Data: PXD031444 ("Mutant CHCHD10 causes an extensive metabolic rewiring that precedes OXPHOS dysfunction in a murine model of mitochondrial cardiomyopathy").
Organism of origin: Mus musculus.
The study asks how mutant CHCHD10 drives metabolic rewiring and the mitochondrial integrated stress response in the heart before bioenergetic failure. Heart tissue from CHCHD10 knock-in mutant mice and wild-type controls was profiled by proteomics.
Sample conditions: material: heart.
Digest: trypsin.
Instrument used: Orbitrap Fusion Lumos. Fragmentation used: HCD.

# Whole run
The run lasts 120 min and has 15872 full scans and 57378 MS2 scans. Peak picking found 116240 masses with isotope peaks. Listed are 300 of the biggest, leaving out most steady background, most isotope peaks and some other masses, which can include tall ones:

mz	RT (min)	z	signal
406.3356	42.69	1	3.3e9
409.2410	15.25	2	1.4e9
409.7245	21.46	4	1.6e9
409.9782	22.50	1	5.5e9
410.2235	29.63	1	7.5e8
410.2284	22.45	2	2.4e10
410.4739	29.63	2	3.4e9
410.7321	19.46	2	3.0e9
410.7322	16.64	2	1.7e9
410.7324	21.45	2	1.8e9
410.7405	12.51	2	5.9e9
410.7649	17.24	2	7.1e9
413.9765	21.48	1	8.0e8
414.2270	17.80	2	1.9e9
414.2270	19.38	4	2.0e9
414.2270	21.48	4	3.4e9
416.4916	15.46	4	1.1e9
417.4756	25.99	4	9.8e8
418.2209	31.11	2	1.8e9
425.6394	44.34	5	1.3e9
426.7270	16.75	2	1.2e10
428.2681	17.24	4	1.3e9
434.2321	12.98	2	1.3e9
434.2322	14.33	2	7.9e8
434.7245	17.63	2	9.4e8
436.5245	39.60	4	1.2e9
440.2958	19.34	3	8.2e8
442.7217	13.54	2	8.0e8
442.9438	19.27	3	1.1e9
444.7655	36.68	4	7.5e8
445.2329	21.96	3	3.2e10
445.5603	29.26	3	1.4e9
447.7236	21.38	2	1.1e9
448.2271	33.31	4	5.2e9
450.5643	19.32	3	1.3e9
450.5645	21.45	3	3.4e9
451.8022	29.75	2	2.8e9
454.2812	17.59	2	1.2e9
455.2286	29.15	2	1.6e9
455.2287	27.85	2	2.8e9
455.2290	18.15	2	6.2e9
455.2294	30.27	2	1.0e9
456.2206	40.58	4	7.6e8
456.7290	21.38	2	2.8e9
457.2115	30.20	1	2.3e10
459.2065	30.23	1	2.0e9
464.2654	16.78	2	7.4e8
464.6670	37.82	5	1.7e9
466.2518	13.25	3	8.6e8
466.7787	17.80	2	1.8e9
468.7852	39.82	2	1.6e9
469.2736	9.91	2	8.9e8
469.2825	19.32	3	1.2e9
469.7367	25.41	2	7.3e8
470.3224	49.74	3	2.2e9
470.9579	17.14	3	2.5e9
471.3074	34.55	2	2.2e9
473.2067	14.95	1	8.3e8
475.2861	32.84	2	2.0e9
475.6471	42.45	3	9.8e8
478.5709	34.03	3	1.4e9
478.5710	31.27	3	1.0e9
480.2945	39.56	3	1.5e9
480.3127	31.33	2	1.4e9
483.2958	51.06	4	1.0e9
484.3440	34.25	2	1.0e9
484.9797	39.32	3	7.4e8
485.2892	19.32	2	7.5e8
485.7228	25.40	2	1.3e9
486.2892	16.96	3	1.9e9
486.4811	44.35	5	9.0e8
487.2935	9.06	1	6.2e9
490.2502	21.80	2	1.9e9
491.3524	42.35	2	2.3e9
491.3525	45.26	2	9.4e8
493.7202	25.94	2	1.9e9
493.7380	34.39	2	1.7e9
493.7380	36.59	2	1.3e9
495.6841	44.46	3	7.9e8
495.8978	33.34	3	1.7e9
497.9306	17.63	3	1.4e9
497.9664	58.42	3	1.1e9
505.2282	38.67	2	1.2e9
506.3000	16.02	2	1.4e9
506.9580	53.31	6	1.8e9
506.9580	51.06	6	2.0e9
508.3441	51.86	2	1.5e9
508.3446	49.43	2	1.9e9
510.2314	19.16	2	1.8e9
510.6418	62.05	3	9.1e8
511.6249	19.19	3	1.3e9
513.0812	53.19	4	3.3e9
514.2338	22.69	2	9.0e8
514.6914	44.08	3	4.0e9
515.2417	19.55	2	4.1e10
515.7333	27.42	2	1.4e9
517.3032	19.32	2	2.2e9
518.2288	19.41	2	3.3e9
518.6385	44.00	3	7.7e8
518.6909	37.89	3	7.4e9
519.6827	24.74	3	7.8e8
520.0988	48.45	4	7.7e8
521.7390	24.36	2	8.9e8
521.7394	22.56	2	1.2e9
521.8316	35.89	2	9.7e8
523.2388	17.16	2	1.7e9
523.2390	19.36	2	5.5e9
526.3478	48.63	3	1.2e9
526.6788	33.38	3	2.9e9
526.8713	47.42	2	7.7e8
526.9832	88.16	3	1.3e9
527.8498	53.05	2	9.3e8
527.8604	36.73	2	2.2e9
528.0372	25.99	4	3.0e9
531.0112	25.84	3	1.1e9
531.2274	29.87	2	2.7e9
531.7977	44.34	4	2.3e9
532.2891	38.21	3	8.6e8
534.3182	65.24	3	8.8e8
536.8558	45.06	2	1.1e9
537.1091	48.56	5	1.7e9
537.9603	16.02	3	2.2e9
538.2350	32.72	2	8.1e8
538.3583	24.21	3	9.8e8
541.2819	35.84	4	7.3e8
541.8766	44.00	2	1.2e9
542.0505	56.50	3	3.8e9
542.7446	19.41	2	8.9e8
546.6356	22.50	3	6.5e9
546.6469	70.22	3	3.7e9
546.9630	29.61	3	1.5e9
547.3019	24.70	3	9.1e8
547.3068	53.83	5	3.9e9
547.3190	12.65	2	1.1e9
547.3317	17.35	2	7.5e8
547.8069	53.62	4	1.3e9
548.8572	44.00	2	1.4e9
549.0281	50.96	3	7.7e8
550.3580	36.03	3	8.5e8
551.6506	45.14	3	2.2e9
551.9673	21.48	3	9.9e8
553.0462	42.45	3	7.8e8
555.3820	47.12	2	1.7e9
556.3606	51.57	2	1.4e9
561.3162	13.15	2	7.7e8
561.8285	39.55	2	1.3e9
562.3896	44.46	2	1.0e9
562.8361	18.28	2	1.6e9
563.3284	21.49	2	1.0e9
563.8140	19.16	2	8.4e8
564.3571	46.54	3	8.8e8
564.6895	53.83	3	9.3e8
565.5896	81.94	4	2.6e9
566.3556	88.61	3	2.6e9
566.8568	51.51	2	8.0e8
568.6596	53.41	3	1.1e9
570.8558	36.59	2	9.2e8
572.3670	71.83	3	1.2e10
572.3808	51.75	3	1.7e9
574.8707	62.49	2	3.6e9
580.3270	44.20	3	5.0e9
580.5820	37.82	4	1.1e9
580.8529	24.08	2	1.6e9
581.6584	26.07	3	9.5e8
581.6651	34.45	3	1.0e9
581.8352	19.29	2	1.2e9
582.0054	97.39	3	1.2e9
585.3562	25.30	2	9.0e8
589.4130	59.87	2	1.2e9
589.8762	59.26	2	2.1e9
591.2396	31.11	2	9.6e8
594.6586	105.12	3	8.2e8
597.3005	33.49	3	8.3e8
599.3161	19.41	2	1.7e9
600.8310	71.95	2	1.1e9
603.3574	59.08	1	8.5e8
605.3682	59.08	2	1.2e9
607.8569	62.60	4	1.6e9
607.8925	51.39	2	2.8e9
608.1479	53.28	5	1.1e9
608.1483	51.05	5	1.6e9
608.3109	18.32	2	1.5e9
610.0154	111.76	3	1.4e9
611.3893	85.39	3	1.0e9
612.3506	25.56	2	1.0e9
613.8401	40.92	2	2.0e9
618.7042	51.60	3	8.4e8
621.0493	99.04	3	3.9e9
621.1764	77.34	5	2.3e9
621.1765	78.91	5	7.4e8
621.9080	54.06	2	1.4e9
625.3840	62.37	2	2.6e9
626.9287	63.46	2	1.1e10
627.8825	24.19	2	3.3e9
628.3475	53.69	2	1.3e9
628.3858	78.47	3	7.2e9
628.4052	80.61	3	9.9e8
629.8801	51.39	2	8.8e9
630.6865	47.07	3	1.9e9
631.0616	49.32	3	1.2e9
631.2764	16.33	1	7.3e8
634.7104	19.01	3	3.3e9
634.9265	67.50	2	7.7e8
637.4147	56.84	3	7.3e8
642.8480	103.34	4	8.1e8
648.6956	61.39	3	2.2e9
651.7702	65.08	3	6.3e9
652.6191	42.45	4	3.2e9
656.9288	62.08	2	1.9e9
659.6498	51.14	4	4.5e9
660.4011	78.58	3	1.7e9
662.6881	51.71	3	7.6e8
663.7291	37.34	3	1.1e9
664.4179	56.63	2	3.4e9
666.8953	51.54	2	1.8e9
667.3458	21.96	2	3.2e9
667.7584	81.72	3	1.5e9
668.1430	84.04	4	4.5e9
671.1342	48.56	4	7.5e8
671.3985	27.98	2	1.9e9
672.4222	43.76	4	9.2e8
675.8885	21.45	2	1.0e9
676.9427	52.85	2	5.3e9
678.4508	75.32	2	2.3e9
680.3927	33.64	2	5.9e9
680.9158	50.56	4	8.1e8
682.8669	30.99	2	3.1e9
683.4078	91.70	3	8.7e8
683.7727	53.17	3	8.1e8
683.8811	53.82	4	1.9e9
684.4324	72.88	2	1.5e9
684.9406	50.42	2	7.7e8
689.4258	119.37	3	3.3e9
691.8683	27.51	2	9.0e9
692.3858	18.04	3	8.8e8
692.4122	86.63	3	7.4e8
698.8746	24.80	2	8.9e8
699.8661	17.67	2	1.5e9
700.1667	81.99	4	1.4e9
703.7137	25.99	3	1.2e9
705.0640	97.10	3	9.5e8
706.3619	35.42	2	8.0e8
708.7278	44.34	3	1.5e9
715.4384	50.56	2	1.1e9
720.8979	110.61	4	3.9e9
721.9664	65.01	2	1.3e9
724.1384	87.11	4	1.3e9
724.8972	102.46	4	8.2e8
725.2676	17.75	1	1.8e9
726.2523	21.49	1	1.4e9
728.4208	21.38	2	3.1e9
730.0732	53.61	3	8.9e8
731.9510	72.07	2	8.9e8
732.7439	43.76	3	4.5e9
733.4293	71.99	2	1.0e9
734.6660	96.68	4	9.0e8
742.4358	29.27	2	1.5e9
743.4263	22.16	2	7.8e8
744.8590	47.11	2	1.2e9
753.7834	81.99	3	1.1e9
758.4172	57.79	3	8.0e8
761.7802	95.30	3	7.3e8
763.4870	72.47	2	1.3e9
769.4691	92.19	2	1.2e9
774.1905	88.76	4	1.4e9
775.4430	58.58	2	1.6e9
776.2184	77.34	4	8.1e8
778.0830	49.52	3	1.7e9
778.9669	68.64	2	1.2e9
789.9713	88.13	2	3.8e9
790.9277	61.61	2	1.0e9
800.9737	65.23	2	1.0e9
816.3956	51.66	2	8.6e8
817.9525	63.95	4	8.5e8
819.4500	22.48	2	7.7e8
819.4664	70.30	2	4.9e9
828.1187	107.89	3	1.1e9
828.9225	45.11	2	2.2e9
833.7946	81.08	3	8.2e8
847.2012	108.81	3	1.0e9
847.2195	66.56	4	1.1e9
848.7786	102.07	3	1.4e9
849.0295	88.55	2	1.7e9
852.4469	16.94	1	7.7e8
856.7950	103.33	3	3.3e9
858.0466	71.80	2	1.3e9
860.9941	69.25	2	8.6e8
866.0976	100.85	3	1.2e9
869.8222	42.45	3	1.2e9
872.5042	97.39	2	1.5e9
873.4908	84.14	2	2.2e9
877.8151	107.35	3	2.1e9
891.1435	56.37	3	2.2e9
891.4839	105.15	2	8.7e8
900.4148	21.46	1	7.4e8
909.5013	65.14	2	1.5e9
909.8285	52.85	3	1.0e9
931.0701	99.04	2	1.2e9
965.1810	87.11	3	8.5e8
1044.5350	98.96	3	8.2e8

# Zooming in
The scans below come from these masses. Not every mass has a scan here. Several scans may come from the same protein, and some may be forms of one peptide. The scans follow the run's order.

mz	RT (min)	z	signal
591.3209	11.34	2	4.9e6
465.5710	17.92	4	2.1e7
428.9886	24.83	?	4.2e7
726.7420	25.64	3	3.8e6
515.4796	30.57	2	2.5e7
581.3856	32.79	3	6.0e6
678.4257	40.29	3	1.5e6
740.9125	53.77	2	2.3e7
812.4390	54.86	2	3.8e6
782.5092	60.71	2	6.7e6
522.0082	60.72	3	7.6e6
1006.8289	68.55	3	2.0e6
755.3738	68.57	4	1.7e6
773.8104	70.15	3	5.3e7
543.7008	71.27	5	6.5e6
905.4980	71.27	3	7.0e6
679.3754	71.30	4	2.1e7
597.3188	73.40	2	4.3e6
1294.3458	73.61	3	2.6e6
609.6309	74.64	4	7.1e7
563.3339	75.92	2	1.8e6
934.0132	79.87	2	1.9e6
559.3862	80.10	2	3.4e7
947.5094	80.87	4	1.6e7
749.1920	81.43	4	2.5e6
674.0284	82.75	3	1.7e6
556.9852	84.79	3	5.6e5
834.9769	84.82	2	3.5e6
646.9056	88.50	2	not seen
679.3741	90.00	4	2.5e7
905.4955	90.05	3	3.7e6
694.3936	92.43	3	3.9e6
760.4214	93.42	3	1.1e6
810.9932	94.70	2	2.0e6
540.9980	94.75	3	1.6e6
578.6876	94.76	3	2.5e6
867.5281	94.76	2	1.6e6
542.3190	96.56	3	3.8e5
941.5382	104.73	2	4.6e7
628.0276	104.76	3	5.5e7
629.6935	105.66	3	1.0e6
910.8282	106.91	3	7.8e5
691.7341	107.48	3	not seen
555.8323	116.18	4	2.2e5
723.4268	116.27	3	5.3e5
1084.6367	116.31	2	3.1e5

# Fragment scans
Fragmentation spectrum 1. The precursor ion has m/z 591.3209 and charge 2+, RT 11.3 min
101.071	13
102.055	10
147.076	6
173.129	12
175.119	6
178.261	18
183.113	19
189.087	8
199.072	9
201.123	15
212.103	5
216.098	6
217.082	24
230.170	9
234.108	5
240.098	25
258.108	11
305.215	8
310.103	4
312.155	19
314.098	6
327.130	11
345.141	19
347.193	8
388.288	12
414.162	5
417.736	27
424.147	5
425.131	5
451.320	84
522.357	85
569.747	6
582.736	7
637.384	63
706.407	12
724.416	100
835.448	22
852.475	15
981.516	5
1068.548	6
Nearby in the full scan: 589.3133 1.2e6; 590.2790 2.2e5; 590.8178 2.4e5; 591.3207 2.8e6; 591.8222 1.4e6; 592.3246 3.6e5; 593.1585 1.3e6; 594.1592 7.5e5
Peptide call: ISEQSDAK(+304.21) - 99%
Source protein: ATP synthase F(1) complex subunit alpha, mitochondrial (Atp5f1a, Q03265)
Ions assigned:
- imm(Q), 101.071
- imm(E), 102.055
- a2, 173.129
- b2-H2O, 183.113
- internal SE-CO, 189.087
- internal SE-H2O, 199.072
- b2, 201.123
- internal QS, 216.098
- internal SE, 217.082
- internal EQ-H2O, 240.098
- internal EQ, 258.108
- whole tag, 305.215
- b3-H2O, 312.155
- internal SEQ-H2O, 327.130
- internal SEQ, 345.141
- y5-H2O++, 417.736
- y1, 451.320
- y2, 522.357
- y3, 637.384
- y4-H2O, 706.407
- y4, 724.416
- y5-NH3, 835.448
- y5, 852.475
- y6, 981.516
- y7, 1068.548

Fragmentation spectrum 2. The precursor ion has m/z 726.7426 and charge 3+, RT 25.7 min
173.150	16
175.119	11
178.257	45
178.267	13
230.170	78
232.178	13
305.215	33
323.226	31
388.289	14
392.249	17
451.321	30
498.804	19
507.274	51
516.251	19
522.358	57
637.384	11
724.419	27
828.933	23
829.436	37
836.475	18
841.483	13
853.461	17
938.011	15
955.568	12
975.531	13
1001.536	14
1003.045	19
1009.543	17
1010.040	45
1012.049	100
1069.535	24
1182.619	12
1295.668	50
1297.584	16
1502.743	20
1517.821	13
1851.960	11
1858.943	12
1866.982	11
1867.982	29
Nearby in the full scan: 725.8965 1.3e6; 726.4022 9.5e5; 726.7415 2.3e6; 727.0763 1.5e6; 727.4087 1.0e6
Against scan 1, the neutral mass is about 996.58 Da heavier. Recurring here: scan 1's y1, y2, y3 and y4.
Peptide call: (+304.21)-SDGK(+304.21)ISEQ(+0.98)SDAK(+304.21) - 99%
Source protein: ATP synthase F(1) complex subunit alpha, mitochondrial (Atp5f1a, Q03265)
Ions assigned:
- whole tag, 305.215
- b1, 392.249
- y1, 451.321
- b4++, 498.804
- b2, 507.274
- y2, 522.358
- y3, 637.384
- y4, 724.419
- b10++, 828.933
- b10++ 13C, 829.436
- y10++, 836.475
- y5, 853.461
- y7, 1069.535
- y8, 1182.619

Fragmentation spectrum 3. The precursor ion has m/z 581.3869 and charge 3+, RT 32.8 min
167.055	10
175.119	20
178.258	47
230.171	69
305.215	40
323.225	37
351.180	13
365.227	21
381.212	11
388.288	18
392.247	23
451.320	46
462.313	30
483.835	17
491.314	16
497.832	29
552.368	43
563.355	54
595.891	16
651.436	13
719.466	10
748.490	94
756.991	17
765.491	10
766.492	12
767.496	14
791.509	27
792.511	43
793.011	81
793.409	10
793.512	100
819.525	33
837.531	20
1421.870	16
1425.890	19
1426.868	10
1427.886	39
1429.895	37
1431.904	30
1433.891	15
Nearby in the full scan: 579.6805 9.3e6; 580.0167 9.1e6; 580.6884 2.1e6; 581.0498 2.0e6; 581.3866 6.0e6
Peptide call: (+304.21)-SVK(+304.21)APVTK(+304.21) - 99%
Source protein: PDZ and LIM domain protein 1 (Pdlim1, O70400)
Ions assigned:
- whole tag, 305.215
- b1, 392.247
- y1, 451.320
- b3++, 462.313
- b2, 491.314
- b4++, 497.832
- y2, 552.368
- b6++, 595.891
- y3, 651.436
- y4, 748.490
- y5, 819.525

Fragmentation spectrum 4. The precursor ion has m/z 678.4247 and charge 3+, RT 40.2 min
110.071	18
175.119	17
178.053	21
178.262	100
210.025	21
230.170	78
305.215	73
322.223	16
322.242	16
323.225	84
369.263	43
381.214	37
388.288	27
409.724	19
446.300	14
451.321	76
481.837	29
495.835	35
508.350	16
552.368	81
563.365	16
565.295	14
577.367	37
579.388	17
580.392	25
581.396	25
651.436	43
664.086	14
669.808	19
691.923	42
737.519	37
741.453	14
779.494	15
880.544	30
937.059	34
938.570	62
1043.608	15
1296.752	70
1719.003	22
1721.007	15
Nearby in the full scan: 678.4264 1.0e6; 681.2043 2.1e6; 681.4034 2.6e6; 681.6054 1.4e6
Peptide call: (+304.21)-K(+304.21)PGVYTQVTK(+304.21) - 99%
Source protein: Factor VII-activating protease (Habp2, Q8K0D2)
Ions assigned:
- whole tag, 305.215
- b1++, 369.263
- b3++, 446.300
- y1, 451.321
- b4++, 495.835
- y2, 552.368
- b5++, 577.367
- y3, 651.436
- b7++, 691.923
- b1, 737.519
- b8++, 741.453
- y4, 779.494
- y5, 880.544
- y6, 1043.608
- y9, 1296.752

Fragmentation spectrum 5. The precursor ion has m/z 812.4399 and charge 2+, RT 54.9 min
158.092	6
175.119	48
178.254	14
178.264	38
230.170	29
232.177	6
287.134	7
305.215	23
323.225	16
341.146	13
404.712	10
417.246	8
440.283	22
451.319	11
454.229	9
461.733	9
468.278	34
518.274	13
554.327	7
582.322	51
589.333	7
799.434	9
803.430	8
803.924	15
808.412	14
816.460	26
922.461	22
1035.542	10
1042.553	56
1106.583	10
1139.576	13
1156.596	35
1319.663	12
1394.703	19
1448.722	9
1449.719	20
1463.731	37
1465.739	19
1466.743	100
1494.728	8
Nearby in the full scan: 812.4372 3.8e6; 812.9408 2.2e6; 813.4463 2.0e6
Peptide call: (+304.21)-YNPENLATLER - 99%
Source protein: Eukaryotic translation initiation factor 3 subunit K (Eif3k, Q9DBZ5)
Ions assigned:
- y1-NH3, 158.092
- y1, 175.119
- y2-NH3, 287.134
- whole tag, 305.215
- internal NPE, 341.146
- y3, 417.246
- a1, 440.283
- internal PENL, 454.229
- b1, 468.278
- a2, 554.327
- b2, 582.322
- y5, 589.333
- y7-NH3, 799.434
- precursor-H2O++, 803.430
- precursor-NH3++, 803.924
- b4, 808.412
- y7, 816.460
- b5, 922.461
- b6, 1035.542
- y9, 1042.553
- b7, 1106.583
- y10-NH3, 1139.576
- y10, 1156.596

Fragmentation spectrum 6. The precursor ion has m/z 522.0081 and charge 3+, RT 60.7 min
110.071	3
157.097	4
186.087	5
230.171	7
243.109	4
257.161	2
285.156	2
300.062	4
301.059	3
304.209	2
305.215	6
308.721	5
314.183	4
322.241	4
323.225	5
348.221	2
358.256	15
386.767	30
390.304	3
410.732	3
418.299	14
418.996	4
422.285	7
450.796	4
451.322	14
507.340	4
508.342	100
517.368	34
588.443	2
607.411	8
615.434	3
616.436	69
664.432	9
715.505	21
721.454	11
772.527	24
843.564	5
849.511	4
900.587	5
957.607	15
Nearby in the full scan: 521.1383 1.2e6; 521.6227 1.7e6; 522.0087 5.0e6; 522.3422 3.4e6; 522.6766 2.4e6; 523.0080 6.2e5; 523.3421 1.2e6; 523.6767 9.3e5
Peptide call: (+304.21)-LVVVGAGGVGK(+304.21) - 99%
Source protein: GTPase KRas (Kras, P32883) (or a close relative)
Ions assigned:
- internal VG, 157.097
- internal GAG, 186.087
- internal GAGG, 243.109
- internal VGAG, 285.156
- y3++, 304.209
- whole tag, 305.215
- a1, 390.304
- b1, 418.299
- y1, 451.322
- y2, 508.342
- b2, 517.368
- a3, 588.443
- y3, 607.411
- b3, 616.436
- y4, 664.432
- b4, 715.505
- y5, 721.454
- b5, 772.527
- b6, 843.564
- y7, 849.511
- b7, 900.587
- b8, 957.607

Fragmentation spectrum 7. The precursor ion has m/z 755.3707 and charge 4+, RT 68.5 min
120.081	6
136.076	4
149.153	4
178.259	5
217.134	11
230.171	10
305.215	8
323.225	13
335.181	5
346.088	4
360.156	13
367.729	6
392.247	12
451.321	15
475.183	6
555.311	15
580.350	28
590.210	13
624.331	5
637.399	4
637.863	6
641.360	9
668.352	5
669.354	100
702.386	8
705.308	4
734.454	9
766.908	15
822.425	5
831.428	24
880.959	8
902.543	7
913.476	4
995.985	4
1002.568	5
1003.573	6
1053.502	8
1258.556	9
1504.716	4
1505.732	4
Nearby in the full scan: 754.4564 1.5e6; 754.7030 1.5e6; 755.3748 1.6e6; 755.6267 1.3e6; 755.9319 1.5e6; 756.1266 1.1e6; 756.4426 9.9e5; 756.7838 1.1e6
Peptide call: (+304.21)-SYNPFDDDVEEEDTRPAPWK(+304.21) - 99%
Source protein: Synaptosomal-associated protein 29 (Snap29, Q9ERB0)
Ions assigned:
- imm(F), 120.081
- imm(Y), 136.076
- whole tag, 305.215
- internal DDD, 346.088
- internal PFD, 360.156
- y3++, 367.729
- b1, 392.247
- y1, 451.321
- internal PFDD, 475.183
- b2, 555.311
- y7++, 580.350
- internal PFDDD, 590.210
- y2, 637.399
- y8++, 637.863
- a3, 641.360
- b3, 669.354
- y9++, 702.386
- y3, 734.454
- y10++, 766.908
- y11-H2O++, 822.425
- y11++, 831.428
- y12++, 880.959
- y5, 902.543
- b5, 913.476
- y14++, 995.985
- y15++, 1053.502
- b8, 1258.556

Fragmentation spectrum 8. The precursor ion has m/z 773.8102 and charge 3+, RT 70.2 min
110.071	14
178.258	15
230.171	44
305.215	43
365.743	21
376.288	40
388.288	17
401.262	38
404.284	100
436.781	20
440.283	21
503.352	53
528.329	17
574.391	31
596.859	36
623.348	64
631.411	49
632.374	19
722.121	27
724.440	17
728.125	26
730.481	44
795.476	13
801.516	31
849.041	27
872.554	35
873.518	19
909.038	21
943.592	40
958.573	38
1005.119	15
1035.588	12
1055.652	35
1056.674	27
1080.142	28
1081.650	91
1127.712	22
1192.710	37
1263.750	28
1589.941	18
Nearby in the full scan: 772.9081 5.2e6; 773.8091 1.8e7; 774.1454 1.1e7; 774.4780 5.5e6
Peptide call: no peptide assigned

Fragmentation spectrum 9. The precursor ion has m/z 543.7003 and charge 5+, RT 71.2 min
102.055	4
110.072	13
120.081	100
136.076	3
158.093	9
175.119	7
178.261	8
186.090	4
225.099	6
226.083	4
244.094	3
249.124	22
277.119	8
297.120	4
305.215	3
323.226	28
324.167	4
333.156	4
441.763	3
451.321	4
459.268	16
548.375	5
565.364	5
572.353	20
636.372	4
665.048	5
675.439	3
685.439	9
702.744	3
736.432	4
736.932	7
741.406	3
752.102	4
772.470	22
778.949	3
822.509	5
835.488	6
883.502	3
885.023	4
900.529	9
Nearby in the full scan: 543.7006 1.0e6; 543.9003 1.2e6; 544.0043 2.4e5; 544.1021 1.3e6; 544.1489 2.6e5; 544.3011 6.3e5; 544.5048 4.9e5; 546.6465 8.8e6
Peptide call: (+304.21)-FENAFLSHVISQHQSLLGNIR - 90%
Source protein: ATP synthase F(1) complex subunit alpha, mitochondrial (Atp5f1a, Q03265)
Ions assigned:
- imm(E), 102.055
- imm(H), 110.072
- imm(F), 120.081
- y1-NH3, 158.093
- y1, 175.119
- internal SH, 225.099
- internal EN-H2O, 226.083
- internal EN, 244.094
- whole tag, 305.215
- internal SHV, 324.167
- internal NAF, 333.156
- y8-H2O++, 441.763
- y4, 459.268
- y5, 572.353
- y6, 685.439
- y7, 772.470
- y8-NH3, 883.502
- y8, 900.529

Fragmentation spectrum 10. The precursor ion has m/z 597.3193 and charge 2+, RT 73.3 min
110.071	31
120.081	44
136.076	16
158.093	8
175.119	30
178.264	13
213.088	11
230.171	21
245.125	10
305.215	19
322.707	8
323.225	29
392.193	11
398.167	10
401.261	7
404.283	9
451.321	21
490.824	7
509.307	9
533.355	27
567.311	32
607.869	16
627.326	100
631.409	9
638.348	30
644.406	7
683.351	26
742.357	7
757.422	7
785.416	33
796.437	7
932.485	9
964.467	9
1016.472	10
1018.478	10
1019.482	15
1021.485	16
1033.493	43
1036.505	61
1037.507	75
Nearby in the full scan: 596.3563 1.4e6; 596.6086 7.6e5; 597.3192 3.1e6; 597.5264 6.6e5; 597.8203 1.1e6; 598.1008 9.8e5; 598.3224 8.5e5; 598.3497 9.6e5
Peptide call: (+304.21)-FDAFFSR - 99%
Source protein: Inhibitor of carbonic anhydrase (Inhca, Q9DBD0)
Ions assigned:
- imm(F), 120.081
- y1-NH3, 158.093
- y1, 175.119
- y2-NH3, 245.125
- whole tag, 305.215
- y3-NH3, 392.193
- b2, 567.311
- y5, 627.326
- b3, 638.348
- y6, 742.357
- a4, 757.422
- b4, 785.416
- b5, 932.485

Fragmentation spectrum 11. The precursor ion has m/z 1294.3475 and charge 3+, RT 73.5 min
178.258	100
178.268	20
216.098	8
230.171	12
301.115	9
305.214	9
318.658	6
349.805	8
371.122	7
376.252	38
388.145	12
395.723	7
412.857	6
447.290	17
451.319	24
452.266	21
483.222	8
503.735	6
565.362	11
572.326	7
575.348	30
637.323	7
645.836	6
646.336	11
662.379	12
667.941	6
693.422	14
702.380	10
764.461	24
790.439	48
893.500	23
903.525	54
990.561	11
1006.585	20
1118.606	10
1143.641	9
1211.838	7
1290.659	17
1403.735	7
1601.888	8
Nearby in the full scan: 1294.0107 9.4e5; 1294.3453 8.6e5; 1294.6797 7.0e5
Peptide call: (+304.21)-AAIANLC(+57.02)IGDLITAIDGEDTSSMTHLEAQNK(+304.21) - 90%
Source protein: PDZ and LIM domain protein 1 (Pdlim1, O70400)
Ions assigned:
- whole tag, 305.214
- b1, 376.252
- b2, 447.290
- y1, 451.319
- y2, 565.362
- y7++, 572.326
- y3, 693.422
- y4, 764.461
- y5, 893.500
- y6, 1006.585
- y7, 1143.641

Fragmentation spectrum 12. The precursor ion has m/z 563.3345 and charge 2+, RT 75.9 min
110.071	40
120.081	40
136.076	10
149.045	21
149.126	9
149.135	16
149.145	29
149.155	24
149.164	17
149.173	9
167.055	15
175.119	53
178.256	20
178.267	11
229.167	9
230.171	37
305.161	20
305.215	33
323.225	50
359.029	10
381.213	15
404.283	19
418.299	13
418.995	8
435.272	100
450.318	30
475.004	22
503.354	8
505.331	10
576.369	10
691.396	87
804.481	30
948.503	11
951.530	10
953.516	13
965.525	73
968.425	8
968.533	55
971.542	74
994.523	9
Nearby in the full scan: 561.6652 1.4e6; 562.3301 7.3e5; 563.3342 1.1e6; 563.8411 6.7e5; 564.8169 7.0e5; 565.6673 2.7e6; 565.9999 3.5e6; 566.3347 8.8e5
Peptide call: (+304.21)-SLADLFR - 95%
Source protein: Transforming, acidic coiled-coil containing protein 2 (Tacc2, E9Q8T1)
Ions assigned:
- imm(F), 120.081
- y1, 175.119
- y2-NH3, 305.161
- whole tag, 305.215
- y3, 435.272
- b2, 505.331
- b3, 576.369
- b4, 691.396
- b5, 804.481

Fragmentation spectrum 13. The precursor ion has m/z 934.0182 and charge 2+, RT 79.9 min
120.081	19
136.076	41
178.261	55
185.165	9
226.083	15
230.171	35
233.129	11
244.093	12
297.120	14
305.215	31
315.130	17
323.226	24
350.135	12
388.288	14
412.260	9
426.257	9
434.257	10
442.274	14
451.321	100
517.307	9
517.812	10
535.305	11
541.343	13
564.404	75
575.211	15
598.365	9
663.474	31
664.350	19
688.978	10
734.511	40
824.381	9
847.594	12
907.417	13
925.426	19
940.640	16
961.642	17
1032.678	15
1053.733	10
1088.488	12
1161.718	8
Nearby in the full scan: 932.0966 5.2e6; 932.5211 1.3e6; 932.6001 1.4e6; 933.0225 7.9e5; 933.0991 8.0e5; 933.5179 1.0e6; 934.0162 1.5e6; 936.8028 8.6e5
Peptide call: ENAYDLEANLAVLK(+304.21) - 90%
Source protein: Eukaryotic translation initiation factor 3 subunit K (Eif3k, Q9DBZ5)
Ions assigned:
- imm(Y), 136.076
- b2-H2O, 226.083
- b2, 244.093
- b3-H2O, 297.120
- whole tag, 305.215
- b3, 315.130
- internal AYD, 350.135
- y1, 451.321
- y2, 564.404
- b5-H2O, 575.211
- y3, 663.474
- y4, 734.511
- y5, 847.594
- y6, 961.642
- y7, 1032.678
- y8, 1161.718

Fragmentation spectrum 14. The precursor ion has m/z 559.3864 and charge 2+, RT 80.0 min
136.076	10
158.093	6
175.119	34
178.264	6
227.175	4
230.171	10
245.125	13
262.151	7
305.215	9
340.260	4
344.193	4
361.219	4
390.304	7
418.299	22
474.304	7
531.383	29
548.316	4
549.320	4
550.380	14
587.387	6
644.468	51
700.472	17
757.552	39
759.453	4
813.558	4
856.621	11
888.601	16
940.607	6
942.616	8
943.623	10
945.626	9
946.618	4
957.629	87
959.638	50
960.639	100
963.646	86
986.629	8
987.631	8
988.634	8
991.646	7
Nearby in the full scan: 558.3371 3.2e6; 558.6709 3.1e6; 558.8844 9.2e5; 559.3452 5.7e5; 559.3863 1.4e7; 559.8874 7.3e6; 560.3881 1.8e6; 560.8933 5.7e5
Peptide call: (+304.21)-LLILVSR - 95%
Source protein: C->U-editing enzyme APOBEC-2 (Apobec2, Q9WV35)
Ions assigned:
- y1-NH3, 158.093
- y1, 175.119
- y2-NH3, 245.125
- y2, 262.151
- whole tag, 305.215
- internal LIL, 340.260
- y3-NH3, 344.193
- y3, 361.219
- a1, 390.304
- b1, 418.299
- y4, 474.304
- b2, 531.383
- precursor-H2O++, 550.380
- y5, 587.387
- b3, 644.468
- y6, 700.472
- b4, 757.552
- b5, 856.621

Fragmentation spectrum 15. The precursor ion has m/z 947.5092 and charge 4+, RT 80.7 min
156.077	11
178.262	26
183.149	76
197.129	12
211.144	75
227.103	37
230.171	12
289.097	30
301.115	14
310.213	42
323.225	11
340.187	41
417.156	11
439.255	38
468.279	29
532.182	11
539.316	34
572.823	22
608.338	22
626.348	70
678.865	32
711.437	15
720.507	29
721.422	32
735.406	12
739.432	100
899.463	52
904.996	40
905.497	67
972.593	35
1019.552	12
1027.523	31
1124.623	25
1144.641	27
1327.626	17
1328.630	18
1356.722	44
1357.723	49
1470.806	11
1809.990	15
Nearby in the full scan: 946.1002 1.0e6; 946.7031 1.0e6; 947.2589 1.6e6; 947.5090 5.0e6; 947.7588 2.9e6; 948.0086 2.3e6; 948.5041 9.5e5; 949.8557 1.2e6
Peptide call: not identified

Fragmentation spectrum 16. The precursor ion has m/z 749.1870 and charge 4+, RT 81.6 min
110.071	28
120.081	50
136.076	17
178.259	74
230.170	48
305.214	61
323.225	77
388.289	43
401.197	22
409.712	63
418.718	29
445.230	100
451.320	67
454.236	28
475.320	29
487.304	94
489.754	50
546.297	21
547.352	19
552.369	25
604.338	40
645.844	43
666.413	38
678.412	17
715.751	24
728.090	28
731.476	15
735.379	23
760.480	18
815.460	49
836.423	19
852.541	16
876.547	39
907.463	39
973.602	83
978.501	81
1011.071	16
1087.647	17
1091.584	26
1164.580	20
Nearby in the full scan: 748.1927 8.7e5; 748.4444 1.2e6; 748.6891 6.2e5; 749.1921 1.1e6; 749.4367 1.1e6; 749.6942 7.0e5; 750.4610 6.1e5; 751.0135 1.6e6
Peptide call: (+304.21)-QGNMTAALQAALK(+304.21)NPPINTK(+304.21) - 90%
Source protein: Actin-related protein 2/3 complex subunit 5 (Arpc5, Q9CPW4)
Ions assigned:
- whole tag, 305.214
- y1, 451.320
- y6++, 487.304
- internal K(+304.21)N, 547.352
- y2, 552.369
- b3, 604.338
- y3, 666.413
- internal ALK(+304.21)N, 731.476
- b4, 735.379
- y8++, 760.480
- b5, 836.423
- y10++, 852.541
- y5, 876.547
- b6, 907.463
- y6, 973.602
- b7, 978.501
- b14++, 1011.071
- y7, 1087.647
- b8, 1091.584

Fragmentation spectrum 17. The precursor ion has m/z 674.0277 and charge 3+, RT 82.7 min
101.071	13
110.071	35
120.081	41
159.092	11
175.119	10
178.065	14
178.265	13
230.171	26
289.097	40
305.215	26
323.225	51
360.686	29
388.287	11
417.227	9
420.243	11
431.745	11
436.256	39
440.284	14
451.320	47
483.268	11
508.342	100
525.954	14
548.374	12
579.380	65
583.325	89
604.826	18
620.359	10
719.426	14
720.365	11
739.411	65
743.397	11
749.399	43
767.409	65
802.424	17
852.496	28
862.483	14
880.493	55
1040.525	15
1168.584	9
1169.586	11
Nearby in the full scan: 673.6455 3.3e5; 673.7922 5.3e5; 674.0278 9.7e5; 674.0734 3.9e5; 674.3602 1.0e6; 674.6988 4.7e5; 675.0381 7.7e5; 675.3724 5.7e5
Peptide call: (+304.21)-MFPSLC(+57.02)QLC(+57.02)AGK(+304.21) - 99%
Source protein: Inhibitor of carbonic anhydrase (Inhca, Q9DBD0)
Ions assigned:
- imm(Q), 101.071
- imm(F), 120.081
- internal C(+57.02)Q, 289.097
- whole tag, 305.215
- b1, 436.256
- y1, 451.320
- y2, 508.342
- y3, 579.380
- b2, 583.325
- y4, 739.411
- b4-H2O, 749.399
- b4, 767.409
- y5, 852.496
- b5-H2O, 862.483
- b5, 880.493
- b6, 1040.525
- b7, 1168.584
- b7 13C, 1169.586

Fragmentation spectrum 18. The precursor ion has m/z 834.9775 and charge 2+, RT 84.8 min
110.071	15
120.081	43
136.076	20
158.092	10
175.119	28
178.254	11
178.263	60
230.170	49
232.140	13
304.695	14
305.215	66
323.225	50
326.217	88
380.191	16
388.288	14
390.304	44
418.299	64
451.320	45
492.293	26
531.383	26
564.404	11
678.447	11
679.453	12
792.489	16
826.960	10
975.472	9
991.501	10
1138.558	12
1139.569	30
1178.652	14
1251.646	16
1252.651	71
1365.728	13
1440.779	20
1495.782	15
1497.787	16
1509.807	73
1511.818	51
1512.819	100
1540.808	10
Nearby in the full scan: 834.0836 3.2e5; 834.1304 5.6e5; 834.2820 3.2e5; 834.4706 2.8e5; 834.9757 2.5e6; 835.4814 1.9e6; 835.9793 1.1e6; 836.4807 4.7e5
Peptide call: (+304.21)-ILFNQQELFGR - 99%
Source protein: Inhibitor of carbonic anhydrase (Inhca, Q9DBD0)
Ions assigned:
- imm(F), 120.081
- y1-NH3, 158.092
- y1, 175.119
- y2, 232.140
- whole tag, 305.215
- a1, 390.304
- b1, 418.299
- y4, 492.293
- b2, 531.383
- b3, 678.447
- b4, 792.489
- y8, 991.501
- y9, 1138.558
- y10, 1251.646

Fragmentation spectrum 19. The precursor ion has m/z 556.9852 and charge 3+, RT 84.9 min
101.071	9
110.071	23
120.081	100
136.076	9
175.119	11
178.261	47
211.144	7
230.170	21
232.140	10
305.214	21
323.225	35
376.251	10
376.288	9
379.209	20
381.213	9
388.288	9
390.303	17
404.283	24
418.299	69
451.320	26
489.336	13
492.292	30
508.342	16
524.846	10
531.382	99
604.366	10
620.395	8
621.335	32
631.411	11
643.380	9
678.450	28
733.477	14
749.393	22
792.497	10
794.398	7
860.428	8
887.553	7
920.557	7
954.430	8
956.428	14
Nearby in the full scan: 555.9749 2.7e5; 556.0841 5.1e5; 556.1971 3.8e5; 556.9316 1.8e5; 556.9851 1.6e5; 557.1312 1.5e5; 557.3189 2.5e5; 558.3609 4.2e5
Same neutral mass as scan 18, in a different charge state and at about the same time. Recurring here: that scan's b1, b2, b3, b4, y1, y2 and y4.
Peptide call: (+304.21)-ILFNQQELFGR - 99%
Source protein: Inhibitor of carbonic anhydrase (Inhca, Q9DBD0)
Ions assigned:
- imm(Q), 101.071
- imm(F), 120.081
- y1, 175.119
- y2, 232.140
- whole tag, 305.214
- y3, 379.209
- a1, 390.303
- b1, 418.299
- y4, 492.292
- b2, 531.382
- y5, 621.335
- b3, 678.450
- y6, 749.393
- b4, 792.497
- y7-NH3, 860.428
- b5, 920.557

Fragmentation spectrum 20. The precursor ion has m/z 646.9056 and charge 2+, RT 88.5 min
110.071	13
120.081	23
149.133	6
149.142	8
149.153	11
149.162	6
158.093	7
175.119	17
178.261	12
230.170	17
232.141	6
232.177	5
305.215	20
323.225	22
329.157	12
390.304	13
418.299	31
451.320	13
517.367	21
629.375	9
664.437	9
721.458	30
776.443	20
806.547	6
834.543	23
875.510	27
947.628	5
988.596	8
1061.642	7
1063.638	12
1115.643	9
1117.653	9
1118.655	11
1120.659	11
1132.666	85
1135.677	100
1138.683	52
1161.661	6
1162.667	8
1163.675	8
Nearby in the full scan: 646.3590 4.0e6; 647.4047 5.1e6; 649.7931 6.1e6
Peptide call: (+304.21)-LVFGLLNGR - 99%
Source protein: Purine nucleoside phosphorylase (Pnp, P23492)
Ions assigned:
- imm(F), 120.081
- y1-NH3, 158.093
- y1, 175.119
- y2, 232.141
- whole tag, 305.215
- y3-NH3, 329.157
- a1, 390.304
- b1, 418.299
- b2, 517.367
- y6, 629.375
- b3, 664.437
- b4, 721.458
- y7, 776.443
- a5, 806.547
- b5, 834.543
- y8, 875.510
- b6, 947.628

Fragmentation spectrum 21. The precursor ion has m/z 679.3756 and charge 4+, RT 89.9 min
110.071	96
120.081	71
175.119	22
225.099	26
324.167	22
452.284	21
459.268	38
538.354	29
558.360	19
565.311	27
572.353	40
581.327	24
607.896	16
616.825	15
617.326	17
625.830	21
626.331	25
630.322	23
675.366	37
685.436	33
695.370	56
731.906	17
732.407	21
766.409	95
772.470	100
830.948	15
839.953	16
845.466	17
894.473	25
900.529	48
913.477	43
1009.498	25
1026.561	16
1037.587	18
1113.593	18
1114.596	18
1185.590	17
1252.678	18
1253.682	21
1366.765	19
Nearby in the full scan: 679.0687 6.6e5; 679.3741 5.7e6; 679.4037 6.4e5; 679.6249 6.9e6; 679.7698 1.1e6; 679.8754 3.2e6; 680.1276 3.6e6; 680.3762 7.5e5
Same neutral mass as scan 9, at another charge, but 19 min later. Recurring here: scan 9's y1, y4, y5, y6, y7 and y8.
Peptide call: (+304.21)-FENAFLSHVISQHQSLLGNIR - 99%
Source protein: ATP synthase F(1) complex subunit alpha, mitochondrial (Atp5f1a, Q03265)
Ions assigned:
- imm(H), 110.071
- imm(F), 120.081
- y1, 175.119
- internal SH, 225.099
- internal SHV, 324.167
- b1, 452.284
- y4, 459.268
- y5, 572.353
- b2, 581.327
- b8-H2O++, 616.825
- b8-H2O++ 13C, 617.326
- b8++, 625.830
- b8++ 13C, 626.331
- b9++, 675.366
- y6, 685.436
- b3, 695.370
- b10++, 731.906
- b10++ 13C, 732.407
- b4, 766.409
- y7, 772.470
- y8, 900.529
- b5, 913.477
- b6, 1026.561
- y9, 1037.587
- b7, 1113.593
- b7 13C, 1114.596
- y11, 1252.678
- y11 13C, 1253.682

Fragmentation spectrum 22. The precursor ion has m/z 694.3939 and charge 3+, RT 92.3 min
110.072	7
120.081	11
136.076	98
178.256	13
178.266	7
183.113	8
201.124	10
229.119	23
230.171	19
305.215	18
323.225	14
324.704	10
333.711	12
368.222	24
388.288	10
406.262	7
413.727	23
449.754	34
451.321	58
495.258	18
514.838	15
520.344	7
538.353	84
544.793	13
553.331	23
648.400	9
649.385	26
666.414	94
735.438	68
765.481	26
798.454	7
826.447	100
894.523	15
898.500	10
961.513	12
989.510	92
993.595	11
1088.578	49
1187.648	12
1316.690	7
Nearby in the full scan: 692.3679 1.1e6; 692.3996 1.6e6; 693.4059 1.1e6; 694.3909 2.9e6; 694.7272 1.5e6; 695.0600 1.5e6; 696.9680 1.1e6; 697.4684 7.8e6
Peptide call: (+304.21)-TFLC(+57.02)YVVEVQSK(+304.21) - 99%
Source protein: C->U-editing enzyme APOBEC-2 (Apobec2, Q9WV35)
Ions assigned:
- imm(F), 120.081
- imm(Y), 136.076
- internal VE-CO, 201.124
- internal VE, 229.119
- whole tag, 305.215
- y3-H2O++, 324.704
- y3++, 333.711
- b1, 406.262
- y1, 451.321
- y2-H2O, 520.344
- y2, 538.353
- b2, 553.331
- b3-H2O, 648.400
- y3-NH3, 649.385
- b3, 666.414
- y4, 765.481
- a4, 798.454
- b4, 826.447
- y5, 894.523
- a5, 961.513
- b5, 989.510
- y6, 993.595
- b6, 1088.578
- b7, 1187.648
- b8, 1316.690

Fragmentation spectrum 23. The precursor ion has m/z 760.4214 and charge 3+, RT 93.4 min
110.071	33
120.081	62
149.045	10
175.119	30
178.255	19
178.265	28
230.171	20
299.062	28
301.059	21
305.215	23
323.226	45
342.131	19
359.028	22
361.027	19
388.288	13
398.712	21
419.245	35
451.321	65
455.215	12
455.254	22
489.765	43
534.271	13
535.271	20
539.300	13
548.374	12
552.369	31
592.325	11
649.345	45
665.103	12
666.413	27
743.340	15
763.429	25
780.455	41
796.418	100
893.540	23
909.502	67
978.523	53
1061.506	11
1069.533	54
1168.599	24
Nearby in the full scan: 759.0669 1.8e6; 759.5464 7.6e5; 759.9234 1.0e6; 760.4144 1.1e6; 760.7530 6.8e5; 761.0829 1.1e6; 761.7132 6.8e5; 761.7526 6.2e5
Peptide call: (+304.21)-TGEGFLC(+57.02)VFAINNTK(+304.21) - 99%
Source protein: GTPase KRas (Kras, P32883) (or a close relative)
Ions assigned:
- imm(F), 120.081
- whole tag, 305.215
- y1, 451.321
- y2, 552.369
- b3, 592.325
- b4, 649.345
- y3, 666.413
- y4-NH3, 763.429
- y4, 780.455
- b5, 796.418
- y5, 893.540
- b6, 909.502
- b7, 1069.533
- b8, 1168.599

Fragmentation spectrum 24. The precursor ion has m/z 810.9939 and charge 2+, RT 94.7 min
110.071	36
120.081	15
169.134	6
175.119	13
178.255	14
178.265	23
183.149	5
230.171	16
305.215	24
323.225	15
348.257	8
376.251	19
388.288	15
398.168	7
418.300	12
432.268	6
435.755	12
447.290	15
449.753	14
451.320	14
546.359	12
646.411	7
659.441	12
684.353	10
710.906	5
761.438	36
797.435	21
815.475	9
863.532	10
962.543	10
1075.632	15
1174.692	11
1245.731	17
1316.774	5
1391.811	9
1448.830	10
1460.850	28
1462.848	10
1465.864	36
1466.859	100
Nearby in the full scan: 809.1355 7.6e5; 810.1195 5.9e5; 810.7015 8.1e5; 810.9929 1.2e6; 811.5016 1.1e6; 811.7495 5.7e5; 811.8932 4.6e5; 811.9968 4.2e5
Peptide call: (+304.21)-AAVLFGVVNTVAR - 99%
Source protein: Protein-cysteine N-palmitoyltransferase HHAT-like protein (Hhatl, Q9D1G3)
Ions assigned:
- imm(F), 120.081
- y1, 175.119
- whole tag, 305.215
- a1, 348.257
- b1, 376.251
- b2, 447.290
- b3, 546.359
- b4, 659.441
- y8, 815.475
- b6, 863.532
- y9, 962.543
- y10, 1075.632
- y11, 1174.692
- y12, 1245.731

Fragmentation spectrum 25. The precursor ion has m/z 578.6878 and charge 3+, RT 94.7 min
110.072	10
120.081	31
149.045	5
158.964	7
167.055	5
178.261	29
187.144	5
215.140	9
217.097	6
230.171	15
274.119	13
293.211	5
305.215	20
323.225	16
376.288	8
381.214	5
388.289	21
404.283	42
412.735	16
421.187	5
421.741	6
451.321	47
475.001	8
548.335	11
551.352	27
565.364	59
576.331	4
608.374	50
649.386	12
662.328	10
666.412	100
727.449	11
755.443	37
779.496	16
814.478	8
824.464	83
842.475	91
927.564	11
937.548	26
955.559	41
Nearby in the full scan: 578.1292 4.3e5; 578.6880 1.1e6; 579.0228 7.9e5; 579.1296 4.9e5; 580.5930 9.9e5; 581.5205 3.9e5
Peptide call: (+304.21)-VFGFSLITNK(+304.21) - 99%
Source protein: Purine nucleoside phosphorylase (Pnp, P23492)
Ions assigned:
- imm(F), 120.081
- internal IT-CO, 187.144
- internal IT, 215.140
- whole tag, 305.215
- a1, 376.288
- b1, 404.283
- y1, 451.321
- y2-NH3, 548.335
- b2, 551.352
- y2, 565.364
- b3, 608.374
- y3-NH3, 649.386
- y3, 666.412
- a4, 727.449
- b4, 755.443
- y4, 779.496
- a5, 814.478
- b5-H2O, 824.464
- b5, 842.475
- a6, 927.564
- b6-H2O, 937.548
- b6, 955.559

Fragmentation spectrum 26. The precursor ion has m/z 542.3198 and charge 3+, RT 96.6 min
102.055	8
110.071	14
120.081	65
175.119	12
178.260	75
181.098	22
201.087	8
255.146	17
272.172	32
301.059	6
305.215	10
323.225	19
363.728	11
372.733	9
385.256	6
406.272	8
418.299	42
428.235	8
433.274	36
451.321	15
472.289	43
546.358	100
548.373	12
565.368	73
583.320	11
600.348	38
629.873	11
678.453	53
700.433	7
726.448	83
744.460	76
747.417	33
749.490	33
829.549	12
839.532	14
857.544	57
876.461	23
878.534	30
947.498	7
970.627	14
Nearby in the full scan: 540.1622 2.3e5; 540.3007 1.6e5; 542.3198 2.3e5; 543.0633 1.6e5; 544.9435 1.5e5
Peptide call: (+304.21)-LFLAEFQSIPR - 99%
Source protein: Receptor-type tyrosine-protein phosphatase C (Ptprc, P06800)
Ions assigned:
- imm(E), 102.055
- imm(F), 120.081
- y1, 175.119
- internal AE, 201.087
- y2-NH3, 255.146
- y2, 272.172
- whole tag, 305.215
- y3, 385.256
- b1, 418.299
- y4, 472.289
- b2, 565.368
- y5-NH3, 583.320
- y5, 600.348
- b3, 678.453
- y6, 747.417
- b4, 749.490
- y7, 876.461
- b5, 878.534
- y8, 947.498

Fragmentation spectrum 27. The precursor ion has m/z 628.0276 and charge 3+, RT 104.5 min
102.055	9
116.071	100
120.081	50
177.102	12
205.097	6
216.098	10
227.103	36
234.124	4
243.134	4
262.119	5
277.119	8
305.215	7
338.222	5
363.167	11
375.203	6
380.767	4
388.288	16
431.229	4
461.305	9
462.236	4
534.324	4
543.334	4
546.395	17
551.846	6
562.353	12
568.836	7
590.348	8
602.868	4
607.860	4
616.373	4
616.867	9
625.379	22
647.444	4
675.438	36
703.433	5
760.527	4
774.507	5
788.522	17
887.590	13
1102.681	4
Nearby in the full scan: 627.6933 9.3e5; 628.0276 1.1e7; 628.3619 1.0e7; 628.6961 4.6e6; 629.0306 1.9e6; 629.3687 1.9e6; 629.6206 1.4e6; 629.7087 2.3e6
Peptide call: LK(+304.21)EIVTNFLAGFEP - 99%
Source protein: ATP synthase F(1) complex subunit alpha, mitochondrial (Atp5f1a, Q03265)
Ions assigned:
- imm(E), 102.055
- y1, 116.071
- imm(F), 120.081
- internal GF-CO, 177.102
- internal GF, 205.097
- internal TN, 216.098
- y2-H2O, 227.103
- internal NF-CO, 234.124
- internal EI, 243.134
- internal NF, 262.119
- internal FE, 277.119
- whole tag, 305.215
- b3++, 338.222
- internal TNF, 363.167
- internal NFL, 375.203
- internal VTNF, 462.236
- b7-NH3++, 543.334
- b2, 546.395
- b7++, 551.846
- internal K(+304.21)E, 562.353
- b8-H2O++, 616.373
- b8-NH3++, 616.867
- b8++, 625.379
- a3, 647.444
- b3, 675.438
- a4, 760.527
- internal K(+304.21)EIV, 774.507
- b4, 788.522
- b5, 887.590
- b7, 1102.681

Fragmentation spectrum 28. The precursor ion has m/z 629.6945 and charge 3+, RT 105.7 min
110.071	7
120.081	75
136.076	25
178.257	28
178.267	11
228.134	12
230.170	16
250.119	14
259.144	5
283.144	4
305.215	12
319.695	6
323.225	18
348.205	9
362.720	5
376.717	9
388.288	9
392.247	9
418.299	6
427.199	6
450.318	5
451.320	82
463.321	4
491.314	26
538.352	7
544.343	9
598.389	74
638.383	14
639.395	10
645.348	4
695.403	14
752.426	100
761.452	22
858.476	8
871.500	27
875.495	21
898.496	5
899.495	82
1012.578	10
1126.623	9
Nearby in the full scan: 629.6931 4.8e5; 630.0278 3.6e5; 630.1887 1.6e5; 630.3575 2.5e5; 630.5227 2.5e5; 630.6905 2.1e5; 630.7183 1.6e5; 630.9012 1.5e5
Peptide call: (+304.21)-SVFGGFINYFK(+304.21) - 99%
Source protein: Synaptosomal-associated protein 29 (Snap29, Q9ERB0)
Ions assigned:
- imm(F), 120.081
- imm(Y), 136.076
- internal IN, 228.134
- whole tag, 305.215
- b1, 392.247
- y1, 451.320
- a2, 463.321
- b2, 491.314
- y2, 598.389
- b3, 638.383
- b4, 695.403
- b5, 752.426
- y3, 761.452
- y4-NH3, 858.476
- a6, 871.500
- y4, 875.495
- b6, 899.495
- b7, 1012.578
- b8, 1126.623

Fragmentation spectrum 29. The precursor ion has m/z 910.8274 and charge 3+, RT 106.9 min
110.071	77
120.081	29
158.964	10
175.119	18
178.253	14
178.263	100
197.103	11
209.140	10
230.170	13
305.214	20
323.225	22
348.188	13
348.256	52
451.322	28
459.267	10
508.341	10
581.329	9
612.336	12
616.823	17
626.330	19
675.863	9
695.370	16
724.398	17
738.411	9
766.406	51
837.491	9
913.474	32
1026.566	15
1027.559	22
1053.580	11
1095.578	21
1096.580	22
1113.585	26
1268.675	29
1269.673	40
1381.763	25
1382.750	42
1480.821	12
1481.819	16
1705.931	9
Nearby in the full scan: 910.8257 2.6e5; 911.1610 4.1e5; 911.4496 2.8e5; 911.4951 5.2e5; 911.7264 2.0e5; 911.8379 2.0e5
Relative to scan 21, the neutral mass is about 15.99 Da heavier. Recurring here: that scan's b2, b3, b4, b5, b6, b7, y1 and y4. Moved by the same mass: that scan's y9 to 1053.580, y11 to 1268.675.
Peptide call: (+304.21)-FENAFLSHVISQH(+15.99)QSLLGNIR - 70%
Source protein: ATP synthase F(1) complex subunit alpha, mitochondrial (Atp5f1a, Q03265), if the peptide is right
Ions assigned:
- imm(H), 110.071
- imm(F), 120.081
- y1, 175.119
- whole tag, 305.214
- y4, 459.267
- b2, 581.329
- b8-H2O++, 616.823
- y11-NH3++, 626.330
- b3, 695.370
- a4, 738.411
- b4, 766.406
- b5, 913.474
- b6, 1026.566
- y9, 1053.580
- b7-H2O, 1095.578
- b7-H2O 13C, 1096.580
- b7, 1113.585
- y11, 1268.675
- b20-H2O++, 1269.673
- y12, 1381.763
- y13, 1480.821
- y13 13C, 1481.819

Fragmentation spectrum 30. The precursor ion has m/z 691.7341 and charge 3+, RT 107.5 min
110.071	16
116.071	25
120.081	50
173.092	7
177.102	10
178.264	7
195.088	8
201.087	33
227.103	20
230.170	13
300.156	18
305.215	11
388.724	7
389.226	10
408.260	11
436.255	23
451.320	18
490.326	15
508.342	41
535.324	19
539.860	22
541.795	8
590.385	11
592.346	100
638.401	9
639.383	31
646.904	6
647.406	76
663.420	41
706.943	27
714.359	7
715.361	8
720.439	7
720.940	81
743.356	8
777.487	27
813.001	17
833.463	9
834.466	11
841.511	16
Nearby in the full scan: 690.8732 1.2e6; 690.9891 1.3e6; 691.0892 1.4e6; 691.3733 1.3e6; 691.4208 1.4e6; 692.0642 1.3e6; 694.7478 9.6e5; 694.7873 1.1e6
Against scan 27, this peptide measures about 191.12 Da heavier. Recurring here: that scan's y1. Shifted by that mass, divided by the ion's charge: that scan's b7++ to 647.406 (b6++ here), b8++ to 720.940 (b7++ here).
Peptide call: (+304.21)-K(+304.21)EIVTNFLAGFEP - 99%
Source protein: ATP synthase F(1) complex subunit alpha, mitochondrial (Atp5f1a, Q03265)
Ions assigned:
- y1, 116.071
- imm(F), 120.081
- y2-H2O, 227.103
- whole tag, 305.215
- b3++, 490.326
- b4++, 539.860
- b5++, 590.385
- b6-H2O++, 638.401
- b6++, 647.406
- b7++, 720.940
- b8++, 777.487
- b9++, 813.001
- b10++, 841.511

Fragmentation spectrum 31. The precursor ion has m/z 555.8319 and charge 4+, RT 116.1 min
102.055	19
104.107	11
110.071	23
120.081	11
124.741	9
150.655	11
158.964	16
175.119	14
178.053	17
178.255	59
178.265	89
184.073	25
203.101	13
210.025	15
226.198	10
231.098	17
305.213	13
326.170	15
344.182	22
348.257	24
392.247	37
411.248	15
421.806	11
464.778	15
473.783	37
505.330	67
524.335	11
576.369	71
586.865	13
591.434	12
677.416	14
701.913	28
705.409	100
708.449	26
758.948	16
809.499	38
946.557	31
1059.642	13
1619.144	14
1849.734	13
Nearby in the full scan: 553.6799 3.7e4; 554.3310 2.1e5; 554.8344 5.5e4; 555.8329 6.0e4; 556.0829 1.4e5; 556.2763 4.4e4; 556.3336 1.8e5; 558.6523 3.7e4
Peptide call: (+304.21)-SLAEITELIHTALLVHR - 99%
Source protein: All trans-polyprenyl-diphosphate synthase PDSS2 (Pdss2, Q33DR3)
Ions assigned:
- imm(E), 102.055
- imm(H), 110.071
- y1, 175.119
- internal TE-CO, 203.101
- internal TE, 231.098
- whole tag, 305.213
- internal EIT-H2O, 326.170
- internal EIT, 344.182
- b1, 392.247
- y3, 411.248
- y8-H2O++, 464.778
- y8++, 473.783
- b2, 505.330
- y4, 524.335
- b3, 576.369
- y10++, 586.865
- a4, 677.416
- y12++, 701.913
- b4, 705.409
- y6, 708.449
- y7, 809.499
- y8, 946.557
- y9, 1059.642

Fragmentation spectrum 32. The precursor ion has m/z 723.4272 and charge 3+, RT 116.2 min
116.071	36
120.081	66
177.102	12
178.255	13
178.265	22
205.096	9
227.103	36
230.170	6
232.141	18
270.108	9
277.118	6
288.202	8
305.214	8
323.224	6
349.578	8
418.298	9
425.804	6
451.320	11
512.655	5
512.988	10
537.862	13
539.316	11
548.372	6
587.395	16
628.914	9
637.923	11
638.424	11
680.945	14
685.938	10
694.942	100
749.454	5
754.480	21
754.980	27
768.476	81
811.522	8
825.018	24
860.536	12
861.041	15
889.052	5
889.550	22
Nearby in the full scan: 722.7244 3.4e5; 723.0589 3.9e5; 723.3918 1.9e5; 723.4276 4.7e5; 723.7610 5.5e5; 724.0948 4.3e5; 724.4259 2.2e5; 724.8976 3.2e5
Compared with scan 27, the neutral mass is about 286.20 Da heavier. The peaks in common include scan 27's y1. Shifted by that mass, divided by the ion's charge: that scan's b7++ to 694.942, b8++ to 768.476.
Peptide call: (+304.21)-LK(+304.21)E(-18.01)IVTNFLAGFEP - 85%
Source protein: ATP synthase F(1) complex subunit alpha, mitochondrial (Atp5f1a, Q03265)
Ions assigned:
- y1, 116.071
- imm(F), 120.081
- internal GF-CO, 177.102
- internal GF, 205.096
- y2-H2O, 227.103
- internal FE, 277.118
- whole tag, 305.214
- b1, 418.298
- b2++, 425.804
- b4++, 537.862
- b5++, 587.395
- b6-H2O++, 628.914
- b6++, 637.923
- b6++ 13C, 638.424
- b7-H2O++, 685.938
- b7++, 694.942
- b8++, 768.476
- b9++, 825.018
- b10++, 860.536
- b10++ 13C, 861.041
- b11++, 889.052

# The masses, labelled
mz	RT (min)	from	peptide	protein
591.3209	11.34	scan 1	ISEQSDAK(+304.21)	Atp5f1a
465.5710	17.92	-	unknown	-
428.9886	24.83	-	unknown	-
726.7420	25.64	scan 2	(+304.21)-SDGK(+304.21)ISEQ(+0.98)SDAK(+304.21)	Atp5f1a
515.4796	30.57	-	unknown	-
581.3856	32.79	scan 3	(+304.21)-SVK(+304.21)APVTK(+304.21)	Pdlim1
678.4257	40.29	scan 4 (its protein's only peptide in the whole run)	(+304.21)-K(+304.21)PGVYTQVTK(+304.21)	Habp2 (rests on one peptide)
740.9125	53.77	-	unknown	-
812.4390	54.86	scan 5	(+304.21)-YNPENLATLER	Eif3k
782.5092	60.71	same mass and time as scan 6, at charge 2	(+304.21)-LVVVGAGGVGK(+304.21)	Kras (or a close relative)
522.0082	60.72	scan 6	(+304.21)-LVVVGAGGVGK(+304.21)	Kras (or a close relative)
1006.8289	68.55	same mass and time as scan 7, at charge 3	(+304.21)-SYNPFDDDVEEEDTRPAPWK(+304.21)	Snap29
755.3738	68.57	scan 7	(+304.21)-SYNPFDDDVEEEDTRPAPWK(+304.21)	Snap29
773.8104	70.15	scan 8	unknown	-
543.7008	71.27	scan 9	(+304.21)-FENAFLSHVISQHQSLLGNIR	Atp5f1a
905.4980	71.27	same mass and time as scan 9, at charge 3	(+304.21)-FENAFLSHVISQHQSLLGNIR	Atp5f1a
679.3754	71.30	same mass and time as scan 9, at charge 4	(+304.21)-FENAFLSHVISQHQSLLGNIR	Atp5f1a
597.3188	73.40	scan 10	(+304.21)-FDAFFSR	Inhca
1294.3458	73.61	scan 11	(+304.21)-AAIANLC(+57.02)IGDLITAIDGEDTSSMTHLEAQNK(+304.21)	Pdlim1
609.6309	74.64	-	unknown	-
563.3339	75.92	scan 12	(+304.21)-SLADLFR	Tacc2
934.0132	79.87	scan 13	ENAYDLEANLAVLK(+304.21)	Eif3k
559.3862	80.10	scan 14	(+304.21)-LLILVSR	Apobec2
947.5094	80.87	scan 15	unknown	-
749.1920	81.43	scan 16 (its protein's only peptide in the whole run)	(+304.21)-QGNMTAALQAALK(+304.21)NPPINTK(+304.21)	Arpc5 (rests on one peptide)
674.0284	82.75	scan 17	(+304.21)-MFPSLC(+57.02)QLC(+57.02)AGK(+304.21)	Inhca
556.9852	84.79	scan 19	(+304.21)-ILFNQQELFGR	Inhca
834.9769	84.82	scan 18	(+304.21)-ILFNQQELFGR	Inhca
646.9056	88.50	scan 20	(+304.21)-LVFGLLNGR	Pnp
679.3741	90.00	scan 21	(+304.21)-FENAFLSHVISQHQSLLGNIR	Atp5f1a
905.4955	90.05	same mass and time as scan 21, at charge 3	(+304.21)-FENAFLSHVISQHQSLLGNIR	Atp5f1a
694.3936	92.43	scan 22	(+304.21)-TFLC(+57.02)YVVEVQSK(+304.21)	Apobec2
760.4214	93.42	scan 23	(+304.21)-TGEGFLC(+57.02)VFAINNTK(+304.21)	Kras (or a close relative)
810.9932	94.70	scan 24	(+304.21)-AAVLFGVVNTVAR	Hhatl
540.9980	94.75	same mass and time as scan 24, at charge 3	(+304.21)-AAVLFGVVNTVAR	Hhatl
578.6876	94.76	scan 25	(+304.21)-VFGFSLITNK(+304.21)	Pnp
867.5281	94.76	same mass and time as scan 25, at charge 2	(+304.21)-VFGFSLITNK(+304.21)	Pnp
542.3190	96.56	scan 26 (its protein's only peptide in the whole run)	(+304.21)-LFLAEFQSIPR	Ptprc (rests on one peptide)
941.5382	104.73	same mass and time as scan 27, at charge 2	LK(+304.21)EIVTNFLAGFEP	Atp5f1a
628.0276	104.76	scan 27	LK(+304.21)EIVTNFLAGFEP	Atp5f1a
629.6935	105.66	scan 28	(+304.21)-SVFGGFINYFK(+304.21)	Snap29
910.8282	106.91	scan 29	(+304.21)-FENAFLSHVISQH(+15.99)QSLLGNIR (uncertain)	Atp5f1a, if the peptide is right
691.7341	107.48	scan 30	(+304.21)-K(+304.21)EIVTNFLAGFEP	Atp5f1a
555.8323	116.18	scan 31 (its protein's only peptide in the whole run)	(+304.21)-SLAEITELIHTALLVHR	Pdss2 (rests on one peptide)
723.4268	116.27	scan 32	(+304.21)-LK(+304.21)E(-18.01)IVTNFLAGFEP	Atp5f1a
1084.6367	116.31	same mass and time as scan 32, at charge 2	(+304.21)-LK(+304.21)E(-18.01)IVTNFLAGFEP	Atp5f1a

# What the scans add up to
- Scans 1, 2, 9, 21, 27, 30 and 32: 5 peptides of ATP synthase F(1) complex subunit alpha, mitochondrial (Atp5f1a, Q03265). These scans cover residues 507-553 of its 553 residues. Scan 29 may belong here too.
- Scans 3 and 11: 2 peptides of PDZ and LIM domain protein 1 (Pdlim1, O70400). These scans cover residues 39-69 and 237-244 of its 327 residues.
- Scans 5 and 13: 2 peptides of Eukaryotic translation initiation factor 3 subunit K (Eif3k, Q9DBZ5). These scans cover residues 21-31 and 39-52 of its 218 residues.
- Scans 6 and 23: 2 peptides of GTPase KRas (Kras, P32883). These scans cover residues 6-16 and 74-88 of its 189 residues. Each could also come from a close relative.
- Scans 7 and 28: 2 peptides of Synaptosomal-associated protein 29 (Snap29, Q9ERB0). These scans cover residues 7-26 and 114-124 of its 260 residues.
- Scans 10, 17, 18 and 19: 3 peptides of Inhibitor of carbonic anhydrase (Inhca, Q9DBD0). These scans cover residues 180-191, 496-502 and 622-632 of its 700 residues.
- Scans 14 and 22: 2 peptides of C->U-editing enzyme APOBEC-2 (Apobec2, Q9WV35). These scans cover residues 68-79 and 147-153 of its 224 residues.
- Scans 20 and 25: 2 peptides of Purine nucleoside phosphorylase (Pnp, P23492). These scans cover residues 68-76 and 235-244 of its 289 residues.